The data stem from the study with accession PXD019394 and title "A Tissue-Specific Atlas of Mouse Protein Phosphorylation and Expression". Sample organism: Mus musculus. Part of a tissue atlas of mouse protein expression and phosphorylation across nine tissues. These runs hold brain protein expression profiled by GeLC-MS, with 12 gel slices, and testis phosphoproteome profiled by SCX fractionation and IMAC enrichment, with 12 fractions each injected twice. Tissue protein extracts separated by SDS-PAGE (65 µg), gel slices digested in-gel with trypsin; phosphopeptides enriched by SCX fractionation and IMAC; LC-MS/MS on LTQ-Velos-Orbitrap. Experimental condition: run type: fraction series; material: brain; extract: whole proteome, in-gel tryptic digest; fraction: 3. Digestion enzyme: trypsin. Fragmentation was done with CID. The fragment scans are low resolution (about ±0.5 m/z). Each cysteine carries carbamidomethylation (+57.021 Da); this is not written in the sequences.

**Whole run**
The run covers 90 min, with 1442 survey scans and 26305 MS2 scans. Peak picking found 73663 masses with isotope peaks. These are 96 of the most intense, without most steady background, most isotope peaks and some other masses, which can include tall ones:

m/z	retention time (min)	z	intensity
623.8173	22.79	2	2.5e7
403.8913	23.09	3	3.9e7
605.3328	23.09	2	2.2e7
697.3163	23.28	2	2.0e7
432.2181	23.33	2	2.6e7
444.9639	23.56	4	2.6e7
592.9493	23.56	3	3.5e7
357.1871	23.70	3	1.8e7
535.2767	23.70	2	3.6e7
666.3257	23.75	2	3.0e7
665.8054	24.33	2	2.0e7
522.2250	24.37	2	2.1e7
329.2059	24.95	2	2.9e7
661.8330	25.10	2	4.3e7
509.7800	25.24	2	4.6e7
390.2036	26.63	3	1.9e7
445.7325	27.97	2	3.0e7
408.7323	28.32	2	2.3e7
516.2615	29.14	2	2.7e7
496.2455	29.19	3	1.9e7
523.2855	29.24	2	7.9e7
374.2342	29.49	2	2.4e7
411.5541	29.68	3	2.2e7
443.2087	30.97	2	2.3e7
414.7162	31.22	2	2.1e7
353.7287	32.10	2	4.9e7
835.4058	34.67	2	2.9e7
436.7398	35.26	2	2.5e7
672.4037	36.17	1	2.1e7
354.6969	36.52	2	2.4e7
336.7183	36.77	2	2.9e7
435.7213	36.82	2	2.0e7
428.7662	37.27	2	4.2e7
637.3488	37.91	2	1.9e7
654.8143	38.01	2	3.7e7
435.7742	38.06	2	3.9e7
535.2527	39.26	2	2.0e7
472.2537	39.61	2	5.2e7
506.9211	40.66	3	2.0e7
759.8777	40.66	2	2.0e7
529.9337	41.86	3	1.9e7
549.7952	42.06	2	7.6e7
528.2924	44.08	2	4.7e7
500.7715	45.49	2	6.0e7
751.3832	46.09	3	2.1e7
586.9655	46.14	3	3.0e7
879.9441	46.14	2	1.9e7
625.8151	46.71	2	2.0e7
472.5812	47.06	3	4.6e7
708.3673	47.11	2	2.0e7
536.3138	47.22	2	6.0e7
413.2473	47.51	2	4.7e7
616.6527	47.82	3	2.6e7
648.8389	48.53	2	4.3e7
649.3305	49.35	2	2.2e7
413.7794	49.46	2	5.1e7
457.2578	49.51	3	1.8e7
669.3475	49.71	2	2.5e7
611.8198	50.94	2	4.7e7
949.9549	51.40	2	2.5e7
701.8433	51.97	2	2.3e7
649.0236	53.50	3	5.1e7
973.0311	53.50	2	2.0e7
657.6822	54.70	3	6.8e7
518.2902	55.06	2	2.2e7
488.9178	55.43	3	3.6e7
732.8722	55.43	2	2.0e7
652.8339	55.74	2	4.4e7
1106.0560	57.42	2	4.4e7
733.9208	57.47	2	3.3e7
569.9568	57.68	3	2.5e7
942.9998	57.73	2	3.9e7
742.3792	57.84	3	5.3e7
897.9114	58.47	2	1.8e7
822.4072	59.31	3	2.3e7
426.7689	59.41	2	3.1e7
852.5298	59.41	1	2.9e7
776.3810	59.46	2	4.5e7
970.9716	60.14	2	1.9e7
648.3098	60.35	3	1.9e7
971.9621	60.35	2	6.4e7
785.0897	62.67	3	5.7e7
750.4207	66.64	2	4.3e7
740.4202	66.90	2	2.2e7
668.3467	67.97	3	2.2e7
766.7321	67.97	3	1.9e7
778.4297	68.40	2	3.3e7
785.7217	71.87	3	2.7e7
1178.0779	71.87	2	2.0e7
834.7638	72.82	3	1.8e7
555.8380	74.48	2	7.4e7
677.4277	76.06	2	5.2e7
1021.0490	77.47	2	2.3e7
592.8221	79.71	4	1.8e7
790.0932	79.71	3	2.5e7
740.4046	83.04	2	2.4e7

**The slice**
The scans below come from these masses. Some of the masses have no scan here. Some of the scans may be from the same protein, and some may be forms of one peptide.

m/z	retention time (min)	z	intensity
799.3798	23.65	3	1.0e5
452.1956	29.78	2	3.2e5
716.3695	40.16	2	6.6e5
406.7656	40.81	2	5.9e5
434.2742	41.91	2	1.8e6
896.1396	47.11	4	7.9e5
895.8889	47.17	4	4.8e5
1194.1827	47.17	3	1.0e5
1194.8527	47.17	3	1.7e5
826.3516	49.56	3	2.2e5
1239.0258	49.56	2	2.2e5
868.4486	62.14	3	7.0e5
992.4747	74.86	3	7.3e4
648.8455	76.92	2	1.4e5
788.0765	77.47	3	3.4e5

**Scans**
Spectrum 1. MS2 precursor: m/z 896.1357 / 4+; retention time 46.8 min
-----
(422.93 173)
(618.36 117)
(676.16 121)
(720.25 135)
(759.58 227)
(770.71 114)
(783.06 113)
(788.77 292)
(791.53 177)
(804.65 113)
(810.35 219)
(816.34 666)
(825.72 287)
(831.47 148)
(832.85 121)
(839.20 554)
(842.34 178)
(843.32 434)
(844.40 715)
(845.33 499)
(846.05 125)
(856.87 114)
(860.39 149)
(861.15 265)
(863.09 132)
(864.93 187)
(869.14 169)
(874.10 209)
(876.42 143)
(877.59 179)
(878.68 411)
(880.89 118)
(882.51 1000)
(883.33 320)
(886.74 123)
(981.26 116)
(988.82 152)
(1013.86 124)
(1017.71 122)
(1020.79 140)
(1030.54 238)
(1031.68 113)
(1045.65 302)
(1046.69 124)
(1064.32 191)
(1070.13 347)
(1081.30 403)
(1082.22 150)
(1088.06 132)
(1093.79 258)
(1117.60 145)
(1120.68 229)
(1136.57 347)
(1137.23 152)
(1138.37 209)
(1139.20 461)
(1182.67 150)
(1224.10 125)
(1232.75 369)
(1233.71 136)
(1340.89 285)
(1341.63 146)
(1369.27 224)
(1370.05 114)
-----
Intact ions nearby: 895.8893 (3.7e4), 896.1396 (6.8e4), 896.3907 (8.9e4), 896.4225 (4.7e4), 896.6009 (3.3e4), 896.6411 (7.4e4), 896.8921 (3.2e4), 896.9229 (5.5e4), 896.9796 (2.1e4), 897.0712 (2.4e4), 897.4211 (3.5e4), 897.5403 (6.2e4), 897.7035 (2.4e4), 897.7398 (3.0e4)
Suggested sequence: SSHQ[Deamidated]DATDPEALWGVHQTEADSTSEGPEDEAQR
Probability correct: 55%
Not ruled out: SSHQDATDPEALWGVHQTEADSTSEGPEDEAQR selected as M+1, 30%
Source protein: Inverted formin-2 (Inf2, Q0GNC1)
Labelled peaks (first sequence): 618.36 (y_5); 720.25 (b_13^2); 843.32 (b_8); 844.40 (y_7); 845.33 (y_7 isotope); 1030.54 (y_9); 1031.68 (y_9 isotope); 1070.13 (b_30^3); 1081.30 (b_20^2); 1117.60 (y_10); 1136.57 (y_31^3 or b_32^3); 1139.20 (b_21^2); 1182.67 (b_22^2); 1224.10 (b_23-H2O^2); 1232.75 (b_23^2)

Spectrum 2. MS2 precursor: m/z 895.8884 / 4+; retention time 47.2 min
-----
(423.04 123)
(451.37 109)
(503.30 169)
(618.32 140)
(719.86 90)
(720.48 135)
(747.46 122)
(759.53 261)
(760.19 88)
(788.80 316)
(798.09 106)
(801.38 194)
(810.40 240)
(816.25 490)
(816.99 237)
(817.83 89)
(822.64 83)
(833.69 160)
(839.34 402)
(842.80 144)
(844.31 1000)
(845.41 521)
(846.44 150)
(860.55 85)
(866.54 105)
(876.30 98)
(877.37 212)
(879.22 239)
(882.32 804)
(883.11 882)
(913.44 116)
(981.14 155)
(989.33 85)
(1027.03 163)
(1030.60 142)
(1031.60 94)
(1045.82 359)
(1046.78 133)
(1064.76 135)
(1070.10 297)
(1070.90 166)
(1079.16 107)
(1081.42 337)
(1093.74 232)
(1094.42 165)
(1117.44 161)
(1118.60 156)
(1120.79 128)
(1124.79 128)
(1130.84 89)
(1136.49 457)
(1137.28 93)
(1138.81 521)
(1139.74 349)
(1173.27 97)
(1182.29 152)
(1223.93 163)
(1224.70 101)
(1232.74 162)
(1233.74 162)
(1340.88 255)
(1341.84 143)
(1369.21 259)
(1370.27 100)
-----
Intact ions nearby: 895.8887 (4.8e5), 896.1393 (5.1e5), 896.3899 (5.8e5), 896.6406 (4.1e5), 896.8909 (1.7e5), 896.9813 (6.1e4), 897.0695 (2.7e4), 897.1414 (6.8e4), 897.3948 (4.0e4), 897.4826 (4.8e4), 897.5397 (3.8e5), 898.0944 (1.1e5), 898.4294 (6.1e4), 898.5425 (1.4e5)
Suggested sequence: SSHQDATDPEALWGVHQTEADSTSEGPEDEAQR
Probability correct: 99%
Source protein: Inverted formin-2 (Inf2, Q0GNC1)
Labelled peaks: 451.37 (y_8^2); 503.30 (y_4); 618.32 (y_5); 719.86 (b_13^2); 747.46 (y_6); 798.09 (b_15^2); 844.31 (y_7); 845.41 (y_7 isotope); 866.54 (b_16^2); 981.14 (b_18^2); 1027.03 (b_29^3); 1030.60 (y_9); 1031.60 (y_9 isotope); 1045.82 (b_19^2); 1070.10 (b_30^3); 1081.42 (b_20^2); 1093.74 (b_31^3); 1117.44 (y_10); 1136.49 (y_31^3 or b_32^3); 1138.81 (b_21^2); 1173.27 (b_22-H2O^2); 1182.29 (b_22^2); 1232.74 (b_23^2); 1340.88 (b_25^2); 1369.21 (b_26^2)

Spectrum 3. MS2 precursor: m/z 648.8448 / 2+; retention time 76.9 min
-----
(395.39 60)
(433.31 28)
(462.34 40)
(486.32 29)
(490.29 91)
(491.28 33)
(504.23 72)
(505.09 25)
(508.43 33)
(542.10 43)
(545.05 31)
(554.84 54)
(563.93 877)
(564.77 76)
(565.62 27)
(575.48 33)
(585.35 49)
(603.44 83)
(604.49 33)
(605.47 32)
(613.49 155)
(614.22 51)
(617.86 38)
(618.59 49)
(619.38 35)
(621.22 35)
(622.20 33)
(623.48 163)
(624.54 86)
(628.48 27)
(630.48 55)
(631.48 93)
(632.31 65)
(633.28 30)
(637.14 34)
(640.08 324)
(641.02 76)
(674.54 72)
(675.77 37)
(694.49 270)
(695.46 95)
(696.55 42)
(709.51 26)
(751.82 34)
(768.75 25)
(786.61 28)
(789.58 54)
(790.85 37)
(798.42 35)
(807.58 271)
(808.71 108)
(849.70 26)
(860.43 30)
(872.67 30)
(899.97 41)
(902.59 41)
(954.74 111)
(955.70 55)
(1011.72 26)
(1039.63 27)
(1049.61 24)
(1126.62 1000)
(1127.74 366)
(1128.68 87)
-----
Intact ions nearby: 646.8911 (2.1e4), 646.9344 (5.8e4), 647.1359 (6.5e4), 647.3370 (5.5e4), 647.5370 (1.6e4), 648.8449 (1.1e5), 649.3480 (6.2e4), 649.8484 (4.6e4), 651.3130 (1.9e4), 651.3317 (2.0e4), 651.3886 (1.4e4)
Suggested sequence: AVN[Deamidated]GFLADLFTK
Probability correct: 98%
Source protein: GATOR1 complex protein DEPDC5 (Depdc5, P61460)
Labelled peaks: 395.39 (y_3); 462.34 (a_5); 490.29 (b_5); 491.28 (b_5 isotope); 508.43 (y_4); 563.93 (y_10^2); 585.35 (b_6-H2O); 603.44 (b_6); 604.49 (b_6 isotope); 613.49 (y_11^2); 623.48 (y_5); 624.54 (y_5 isotope); 640.08 (precursor-H2O^2); 674.54 (b_7); 694.49 (y_6); 695.46 (y_6 isotope); 807.58 (y_7); 808.71 (y_7 isotope); 902.59 (b_9); 954.74 (y_8); 955.70 (y_8 isotope); 1011.72 (y_9); 1049.61 (b_10); 1126.62 (y_10); 1127.74 (y_10 isotope)

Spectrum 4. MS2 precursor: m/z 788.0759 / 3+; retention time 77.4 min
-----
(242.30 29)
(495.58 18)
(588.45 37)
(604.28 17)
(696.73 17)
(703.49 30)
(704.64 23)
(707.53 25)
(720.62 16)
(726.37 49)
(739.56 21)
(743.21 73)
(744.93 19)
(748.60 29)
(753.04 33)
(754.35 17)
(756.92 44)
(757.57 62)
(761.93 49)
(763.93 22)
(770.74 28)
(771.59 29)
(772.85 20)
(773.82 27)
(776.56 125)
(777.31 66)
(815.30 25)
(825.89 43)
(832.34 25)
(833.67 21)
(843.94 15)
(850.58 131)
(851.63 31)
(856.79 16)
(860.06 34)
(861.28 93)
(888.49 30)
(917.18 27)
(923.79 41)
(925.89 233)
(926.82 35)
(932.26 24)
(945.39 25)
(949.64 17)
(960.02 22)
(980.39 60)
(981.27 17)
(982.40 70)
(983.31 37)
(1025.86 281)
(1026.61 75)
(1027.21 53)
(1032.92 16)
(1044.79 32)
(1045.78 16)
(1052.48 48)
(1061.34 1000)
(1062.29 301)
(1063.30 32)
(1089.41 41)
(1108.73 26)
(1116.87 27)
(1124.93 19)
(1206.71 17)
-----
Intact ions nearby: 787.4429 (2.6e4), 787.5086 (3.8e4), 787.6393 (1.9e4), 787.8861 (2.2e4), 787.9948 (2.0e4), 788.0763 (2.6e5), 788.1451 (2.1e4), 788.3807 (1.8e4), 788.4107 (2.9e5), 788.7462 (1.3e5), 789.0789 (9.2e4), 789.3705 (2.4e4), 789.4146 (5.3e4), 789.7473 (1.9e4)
Suggested sequence: LQASIEASQELDKVFDAIEQK
Probability correct: 99%
Source protein: Inverted formin-2 (Inf2, Q0GNC1)
Labelled peaks: 242.30 (b_2); 703.49 (y_6); 707.53 (b_13^2); 756.92 (b_14^2); 832.34 (y_7-H2O); 850.58 (y_7); 851.63 (y_7 isotope); 861.28 (y_15^2); 925.89 (y_16^2); 1025.86 (y_18^2); 1044.79 (b_19^2); 1061.34 (y_19^2); 1108.73 (b_20^2)

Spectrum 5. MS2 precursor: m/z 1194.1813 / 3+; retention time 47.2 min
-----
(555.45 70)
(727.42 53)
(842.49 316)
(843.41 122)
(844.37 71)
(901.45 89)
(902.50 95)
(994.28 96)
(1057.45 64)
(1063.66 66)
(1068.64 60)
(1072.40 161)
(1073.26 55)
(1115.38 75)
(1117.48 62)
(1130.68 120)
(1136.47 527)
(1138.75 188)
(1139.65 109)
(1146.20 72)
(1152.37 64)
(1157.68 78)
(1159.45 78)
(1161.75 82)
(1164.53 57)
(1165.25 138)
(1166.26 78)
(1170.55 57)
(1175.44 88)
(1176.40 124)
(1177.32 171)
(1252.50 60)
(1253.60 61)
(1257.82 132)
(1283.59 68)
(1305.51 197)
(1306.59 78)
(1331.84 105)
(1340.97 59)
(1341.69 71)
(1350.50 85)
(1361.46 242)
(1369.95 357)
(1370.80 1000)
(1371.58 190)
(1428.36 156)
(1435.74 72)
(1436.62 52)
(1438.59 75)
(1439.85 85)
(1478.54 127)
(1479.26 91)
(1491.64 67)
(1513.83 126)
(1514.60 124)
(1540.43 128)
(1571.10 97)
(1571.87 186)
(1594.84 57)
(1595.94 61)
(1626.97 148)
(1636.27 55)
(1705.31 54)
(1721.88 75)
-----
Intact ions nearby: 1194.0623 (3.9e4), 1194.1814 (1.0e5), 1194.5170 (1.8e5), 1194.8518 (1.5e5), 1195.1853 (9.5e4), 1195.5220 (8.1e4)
Same neutral mass as scan 2, at another charge and at about the same time. Recurring here: that scan's b_21^2, b_25^2 and y_10.
Suggested sequence: SSHQDATDPEALWGVHQTEADSTSEGPEDEAQR
Probability correct: 99%
Source protein: Inverted formin-2 (Inf2, Q0GNC1)
Labelled peaks: 555.45 (b_5); 727.42 (b_7); 842.49 (b_8); 843.41 (b_8 isotope); 901.45 (y_8); 994.28 (y_18^2); 1068.64 (b_10); 1072.40 (y_20^2 or b_20-H2O^2); 1117.48 (y_10); 1136.47 (y_31^3 or b_32^3); 1138.75 (b_21^2); 1165.25 (y_21^2); 1252.50 (b_12); 1305.51 (y_12); 1306.59 (y_12 isotope); 1331.84 (b_25-H2O^2); 1340.97 (b_25^2); 1361.46 (y_25-H2O^2); 1438.59 (b_13); 1478.54 (y_27^2); 1491.64 (y_14); 1513.83 (y_28^2); 1571.10 (y_29^2); 1594.84 (b_15); 1721.88 (y_16)

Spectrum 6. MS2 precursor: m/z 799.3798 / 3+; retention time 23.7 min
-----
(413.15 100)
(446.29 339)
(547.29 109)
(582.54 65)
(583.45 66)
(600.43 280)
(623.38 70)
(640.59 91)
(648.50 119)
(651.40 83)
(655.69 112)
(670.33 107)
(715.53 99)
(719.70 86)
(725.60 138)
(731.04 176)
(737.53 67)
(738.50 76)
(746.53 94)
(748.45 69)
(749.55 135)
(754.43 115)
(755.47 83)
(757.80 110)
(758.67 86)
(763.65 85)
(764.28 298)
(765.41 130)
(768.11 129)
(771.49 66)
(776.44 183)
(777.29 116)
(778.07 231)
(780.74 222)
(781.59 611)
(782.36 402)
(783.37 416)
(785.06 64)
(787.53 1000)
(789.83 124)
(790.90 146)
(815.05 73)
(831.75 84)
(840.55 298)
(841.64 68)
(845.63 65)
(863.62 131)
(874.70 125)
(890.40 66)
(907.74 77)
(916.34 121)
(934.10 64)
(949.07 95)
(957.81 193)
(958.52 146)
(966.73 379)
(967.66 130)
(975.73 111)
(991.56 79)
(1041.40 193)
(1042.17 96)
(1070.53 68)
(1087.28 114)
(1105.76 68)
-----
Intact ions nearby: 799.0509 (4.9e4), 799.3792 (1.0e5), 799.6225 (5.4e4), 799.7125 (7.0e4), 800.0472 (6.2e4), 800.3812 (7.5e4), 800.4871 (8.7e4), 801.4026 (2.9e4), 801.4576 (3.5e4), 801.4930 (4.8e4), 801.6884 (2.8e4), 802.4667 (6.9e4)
Suggested sequence: SVQTNSVQNQ[Deamidated]GSSSQNTTTPTTK
Probability correct: 35%
Not ruled out: SVQTNSVQ[Deamidated]NQGSSSQNTTTPTTK, 25%; SVQTN[Deamidated]SVQNQGSSSQNTTTPTTK, 15%; SVQTNSVQN[Deamidated]QGSSSQNTTTPTTK, 10%
Source protein: Inverted formin-2 (Inf2, Q0GNC1)
Labelled peaks (first sequence): 446.29 (y_4); 547.29 (y_5); 583.45 (y_11^2); 600.43 (b_6-NH3); 648.50 (y_6); 655.69 (y_13^2); 749.55 (y_7); 845.63 (y_8-H2O); 863.62 (y_8); 890.40 (y_17^2); 934.10 (y_18^2); 958.52 (b_9); 991.56 (y_9); 1070.53 (b_10-NH3); 1105.76 (y_21^2)

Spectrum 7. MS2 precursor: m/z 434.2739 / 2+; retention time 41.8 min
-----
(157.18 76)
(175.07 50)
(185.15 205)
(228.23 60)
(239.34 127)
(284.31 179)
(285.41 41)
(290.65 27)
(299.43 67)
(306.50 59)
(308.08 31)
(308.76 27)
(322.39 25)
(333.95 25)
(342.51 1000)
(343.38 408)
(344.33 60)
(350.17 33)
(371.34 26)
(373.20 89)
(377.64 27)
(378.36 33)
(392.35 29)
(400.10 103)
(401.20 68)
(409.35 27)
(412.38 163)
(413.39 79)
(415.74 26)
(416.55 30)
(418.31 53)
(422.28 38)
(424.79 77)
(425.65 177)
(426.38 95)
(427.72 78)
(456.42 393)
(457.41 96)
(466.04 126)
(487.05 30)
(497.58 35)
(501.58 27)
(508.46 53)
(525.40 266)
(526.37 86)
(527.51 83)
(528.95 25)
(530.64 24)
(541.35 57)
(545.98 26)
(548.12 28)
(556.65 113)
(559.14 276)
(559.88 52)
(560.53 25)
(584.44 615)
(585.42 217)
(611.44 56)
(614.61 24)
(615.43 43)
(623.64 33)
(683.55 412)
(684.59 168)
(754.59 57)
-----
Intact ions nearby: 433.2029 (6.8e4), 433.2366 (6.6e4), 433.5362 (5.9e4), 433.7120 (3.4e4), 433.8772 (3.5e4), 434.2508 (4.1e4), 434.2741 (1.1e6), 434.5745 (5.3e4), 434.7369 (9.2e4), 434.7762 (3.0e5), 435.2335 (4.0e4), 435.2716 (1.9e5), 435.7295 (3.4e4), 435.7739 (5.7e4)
Suggested sequence: LALVAGPAR
Probability correct: 40%
Source protein: Ankyrin 2, brain (Ank2, A0A087WRM9), if the peptide is right
Labelled peaks: 175.07 (y_1); 185.15 (b_2); 228.23 (y_2-H2O); 342.51 (y_7^2); 400.10 (y_4); 425.65 (precursor-H2O^2); 525.40 (b_6); 526.37 (b_6 isotope); 683.55 (y_7); 684.59 (y_7 isotope); 754.59 (y_8)

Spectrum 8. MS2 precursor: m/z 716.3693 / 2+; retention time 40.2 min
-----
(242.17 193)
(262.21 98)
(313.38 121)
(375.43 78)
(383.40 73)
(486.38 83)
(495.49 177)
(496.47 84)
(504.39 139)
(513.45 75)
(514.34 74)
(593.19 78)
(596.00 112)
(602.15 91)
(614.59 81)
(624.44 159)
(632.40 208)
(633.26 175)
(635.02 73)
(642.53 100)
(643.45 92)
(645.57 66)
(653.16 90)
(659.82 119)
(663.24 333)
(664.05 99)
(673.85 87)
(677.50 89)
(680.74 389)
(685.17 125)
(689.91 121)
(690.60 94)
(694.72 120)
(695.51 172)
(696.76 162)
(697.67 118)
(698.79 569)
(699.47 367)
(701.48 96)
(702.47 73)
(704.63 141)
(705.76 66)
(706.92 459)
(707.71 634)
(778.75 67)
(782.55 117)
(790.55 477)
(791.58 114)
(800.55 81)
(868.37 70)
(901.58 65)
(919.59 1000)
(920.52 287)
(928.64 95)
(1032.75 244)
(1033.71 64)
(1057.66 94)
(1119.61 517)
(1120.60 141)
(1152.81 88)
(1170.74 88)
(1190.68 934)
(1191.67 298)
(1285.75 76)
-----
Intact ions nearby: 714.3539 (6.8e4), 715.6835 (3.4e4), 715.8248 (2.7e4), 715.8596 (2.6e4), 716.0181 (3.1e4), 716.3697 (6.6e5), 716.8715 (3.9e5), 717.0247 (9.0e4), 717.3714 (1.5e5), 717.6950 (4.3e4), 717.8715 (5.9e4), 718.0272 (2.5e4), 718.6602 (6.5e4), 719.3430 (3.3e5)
Suggested sequence: LQASIEASQELDK
Probability correct: 99%
Source protein: Inverted formin-2 (Inf2, Q0GNC1)
Labelled peaks: 242.17 (b_2); 262.21 (y_2); 313.38 (b_3); 375.43 (y_3); 383.40 (b_4-NH3); 486.38 (y_4-H2O); 495.49 (b_5-H2O); 504.39 (y_4); 513.45 (b_5); 596.00 (y_11^2); 624.44 (b_6-H2O); 632.40 (y_5); 642.53 (b_6); 695.51 (b_7-H2O); 701.48 (y_6-H2O); 707.71 (precursor-H2O^2); 782.55 (b_8-H2O); 790.55 (y_7); 791.58 (y_7 isotope); 800.55 (b_8); 901.58 (y_8-H2O); 919.59 (y_8); 920.52 (y_8 isotope); 928.64 (b_9); 1032.75 (y_9); 1033.71 (y_9 isotope); 1057.66 (b_10); 1119.61 (y_10); 1120.60 (y_10 isotope); 1170.74 (b_11); 1190.68 (y_11); 1191.67 (y_11 isotope); 1285.75 (b_12)

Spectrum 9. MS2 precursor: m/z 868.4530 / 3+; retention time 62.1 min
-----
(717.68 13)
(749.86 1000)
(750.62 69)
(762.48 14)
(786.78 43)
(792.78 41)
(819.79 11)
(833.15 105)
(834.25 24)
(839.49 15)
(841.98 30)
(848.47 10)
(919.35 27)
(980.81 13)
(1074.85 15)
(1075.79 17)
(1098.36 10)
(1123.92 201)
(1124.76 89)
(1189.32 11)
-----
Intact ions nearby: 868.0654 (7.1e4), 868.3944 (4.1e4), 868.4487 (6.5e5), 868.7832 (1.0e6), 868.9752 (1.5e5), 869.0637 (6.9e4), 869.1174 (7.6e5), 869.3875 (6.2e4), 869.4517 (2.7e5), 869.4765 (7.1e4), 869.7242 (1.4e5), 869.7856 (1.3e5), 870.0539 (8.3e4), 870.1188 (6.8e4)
Suggested sequence: DLEPPSQAAGINVEIIHSEASANLK
Probability correct: 60%
Source protein: Inverted formin-2 (Inf2, Q0GNC1), if the peptide is right
Labelled peaks: 749.86 (y_22^3); 792.78 (y_23^3); 919.35 (y_18^2); 1123.92 (y_22^2)

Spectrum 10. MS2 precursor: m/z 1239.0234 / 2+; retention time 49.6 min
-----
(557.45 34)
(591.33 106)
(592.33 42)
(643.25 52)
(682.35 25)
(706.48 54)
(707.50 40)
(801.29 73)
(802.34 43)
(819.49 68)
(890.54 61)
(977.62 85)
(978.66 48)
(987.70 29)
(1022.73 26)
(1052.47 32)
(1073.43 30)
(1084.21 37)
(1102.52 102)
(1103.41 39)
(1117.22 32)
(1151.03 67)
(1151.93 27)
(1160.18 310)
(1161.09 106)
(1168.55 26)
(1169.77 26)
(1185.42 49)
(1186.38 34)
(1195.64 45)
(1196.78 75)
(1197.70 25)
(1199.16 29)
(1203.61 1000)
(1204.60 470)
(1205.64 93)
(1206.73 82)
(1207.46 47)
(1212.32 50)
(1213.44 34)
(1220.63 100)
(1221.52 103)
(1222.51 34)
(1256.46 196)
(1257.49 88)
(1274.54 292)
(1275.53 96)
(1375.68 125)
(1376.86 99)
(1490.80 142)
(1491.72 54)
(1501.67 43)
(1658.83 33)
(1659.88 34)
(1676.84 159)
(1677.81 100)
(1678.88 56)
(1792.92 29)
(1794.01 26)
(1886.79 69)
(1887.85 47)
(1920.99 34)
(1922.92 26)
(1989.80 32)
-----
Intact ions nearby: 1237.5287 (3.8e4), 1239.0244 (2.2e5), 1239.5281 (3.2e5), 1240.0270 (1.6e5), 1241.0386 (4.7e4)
Suggested sequence: TGPGEDEDGEDTAPESALDTSLDR
Probability correct: 99%
Source protein: Inverted formin-2 (Inf2, Q0GNC1)
Labelled peaks: 591.33 (y_5); 592.33 (y_5 isotope); 706.48 (y_6); 801.29 (b_8); 802.34 (b_8 isotope); 819.49 (y_7); 890.54 (y_8); 977.62 (y_9); 978.66 (y_9 isotope); 1102.52 (b_11); 1103.41 (b_11 isotope); 1151.03 (y_22-H2O^2); 1160.18 (y_22^2); 1185.42 (b_12-H2O); 1186.38 (b_12-H2O isotope); 1203.61 (y_11); 1204.60 (y_11 isotope); 1256.46 (b_13-H2O); 1257.49 (b_13-H2O isotope); 1274.54 (b_13); 1275.53 (b_13 isotope); 1375.68 (y_13); 1376.86 (y_13 isotope); 1490.80 (y_14); 1491.72 (y_14 isotope); 1676.84 (y_16); 1677.81 (y_16 isotope); 1886.79 (b_19); 1887.85 (b_19 isotope); 1920.99 (y_18)

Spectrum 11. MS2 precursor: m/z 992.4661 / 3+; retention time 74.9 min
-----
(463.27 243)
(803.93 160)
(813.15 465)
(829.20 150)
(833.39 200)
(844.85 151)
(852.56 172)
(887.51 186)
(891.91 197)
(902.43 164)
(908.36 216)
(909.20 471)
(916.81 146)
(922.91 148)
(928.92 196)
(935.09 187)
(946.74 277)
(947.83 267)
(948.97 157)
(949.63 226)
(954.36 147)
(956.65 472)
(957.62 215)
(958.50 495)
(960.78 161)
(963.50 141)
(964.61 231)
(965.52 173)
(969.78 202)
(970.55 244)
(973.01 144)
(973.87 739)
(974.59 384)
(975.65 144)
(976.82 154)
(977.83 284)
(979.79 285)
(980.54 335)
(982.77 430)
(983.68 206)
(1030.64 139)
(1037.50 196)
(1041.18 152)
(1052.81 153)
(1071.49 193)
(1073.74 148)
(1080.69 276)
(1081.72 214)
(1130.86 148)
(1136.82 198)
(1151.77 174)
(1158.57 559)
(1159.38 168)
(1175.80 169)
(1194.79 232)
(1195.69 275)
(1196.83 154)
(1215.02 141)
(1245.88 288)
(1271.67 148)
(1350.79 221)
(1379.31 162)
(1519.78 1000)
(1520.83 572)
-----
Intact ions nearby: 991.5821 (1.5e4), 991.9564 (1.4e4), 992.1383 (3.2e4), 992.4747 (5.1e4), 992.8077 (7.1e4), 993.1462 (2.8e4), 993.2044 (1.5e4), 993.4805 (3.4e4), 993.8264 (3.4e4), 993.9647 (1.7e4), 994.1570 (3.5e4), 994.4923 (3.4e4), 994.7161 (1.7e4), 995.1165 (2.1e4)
Suggested sequence: KLELADYLCEDPQQLSLEDTFSTMK selected as M+1
Probability correct: 65%
Not ruled out: KLELADYLCEDPQ[Deamidated]QLSLEDTFSTMK, 10%; KLELADYLCEDPQQ[Deamidated]LSLEDTFSTMK, 10%
Source protein: Inverted formin-2 (Inf2, Q0GNC1)
Labelled peaks (first sequence): 813.15 (y_14^2); 833.39 (b_7); 852.56 (b_14^2); 909.20 (b_15^2); 935.09 (y_16^2); 946.74 (b_8); 958.50 (y_8); 1071.49 (y_9 or y_18^2); 1073.74 (b_18^2); 1158.57 (y_10); 1159.38 (y_10 isotope); 1271.67 (y_11); 1350.79 (b_11)

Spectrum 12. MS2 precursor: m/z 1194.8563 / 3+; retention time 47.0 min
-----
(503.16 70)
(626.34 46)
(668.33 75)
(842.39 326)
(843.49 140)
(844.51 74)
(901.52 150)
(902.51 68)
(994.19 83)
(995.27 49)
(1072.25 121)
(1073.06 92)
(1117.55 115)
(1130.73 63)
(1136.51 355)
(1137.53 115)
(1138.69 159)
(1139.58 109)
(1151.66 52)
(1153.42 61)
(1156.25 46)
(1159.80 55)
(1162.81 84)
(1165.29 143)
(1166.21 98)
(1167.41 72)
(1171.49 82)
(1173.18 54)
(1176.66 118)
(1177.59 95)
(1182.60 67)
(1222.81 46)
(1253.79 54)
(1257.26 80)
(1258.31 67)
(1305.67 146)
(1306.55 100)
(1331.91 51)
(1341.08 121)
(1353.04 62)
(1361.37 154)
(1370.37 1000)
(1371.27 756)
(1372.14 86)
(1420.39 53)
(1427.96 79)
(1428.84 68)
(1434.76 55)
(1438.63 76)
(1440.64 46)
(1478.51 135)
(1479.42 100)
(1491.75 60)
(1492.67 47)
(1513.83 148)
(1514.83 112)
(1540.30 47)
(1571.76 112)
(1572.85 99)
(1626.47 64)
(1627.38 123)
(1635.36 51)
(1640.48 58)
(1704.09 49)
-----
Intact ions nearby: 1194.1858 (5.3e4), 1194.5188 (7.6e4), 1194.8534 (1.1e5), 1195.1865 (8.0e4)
Suggested sequence: SSHQDATDPEALWGVHQ[Deamidated]TEADSTSEGPEDEAQR selected as M+1
Probability correct: 65%
Not ruled out: SSHQDATDPEALWGVHQTEADSTSEGPEDEAQR selected as M+2, 20%
Source protein: Inverted formin-2 (Inf2, Q0GNC1)
Labelled peaks (first sequence): 626.34 (b_6); 842.39 (b_8); 843.49 (b_8 isotope); 901.52 (y_8); 902.51 (y_8 isotope); 1117.55 (y_10); 1136.51 (y_31^3 or b_32^3); 1182.60 (b_22^2); 1305.67 (y_12); 1306.55 (y_12 isotope); 1341.08 (b_25^2); 1438.63 (b_13); 1478.51 (y_27^2); 1491.75 (y_14); 1492.67 (y_14 isotope); 1540.30 (b_29^2); 1571.76 (y_29^2); 1640.48 (b_31^2)

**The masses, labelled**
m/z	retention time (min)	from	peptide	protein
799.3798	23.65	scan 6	SVQTNSVQNQ[Deamidated]GSSSQNTTTPTTK (site uncertain)	Inf2
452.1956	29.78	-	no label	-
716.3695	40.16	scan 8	LQASIEASQELDK	Inf2
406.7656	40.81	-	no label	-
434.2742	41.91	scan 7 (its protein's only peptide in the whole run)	LALVAGPAR (only a guess)	Ank2, if the peptide is right (rests on one peptide)
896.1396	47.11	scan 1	SSHQ[Deamidated]DATDPEALWGVHQTEADSTSEGPEDEAQR (uncertain)	Inf2
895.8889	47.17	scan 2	SSHQDATDPEALWGVHQTEADSTSEGPEDEAQR	Inf2
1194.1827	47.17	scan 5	SSHQDATDPEALWGVHQTEADSTSEGPEDEAQR	Inf2
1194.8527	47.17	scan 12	SSHQDATDPEALWGVHQ[Deamidated]TEADSTSEGPEDEAQR selected as M+1 (uncertain)	Inf2
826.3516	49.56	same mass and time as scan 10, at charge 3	TGPGEDEDGEDTAPESALDTSLDR	Inf2
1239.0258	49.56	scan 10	TGPGEDEDGEDTAPESALDTSLDR	Inf2
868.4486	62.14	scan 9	DLEPPSQAAGINVEIIHSEASANLK (uncertain)	Inf2, if the peptide is right
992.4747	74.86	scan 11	KLELADYLCEDPQQLSLEDTFSTMK selected as M+1 (modification uncertain)	Inf2
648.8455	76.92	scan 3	AVN[Deamidated]GFLADLFTK	Depdc5
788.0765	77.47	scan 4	LQASIEASQELDKVFDAIEQK	Inf2

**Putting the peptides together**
- Scans 1, 2, 4, 5, 6, 8, 10, 11 and 12: 6 peptides of Inverted formin-2 (Inf2, Q0GNC1). These scans cover residues 359-381, 902-947, 1151-1183 and 1192-1215 of its 1273 residues. Scan 9 may belong here too.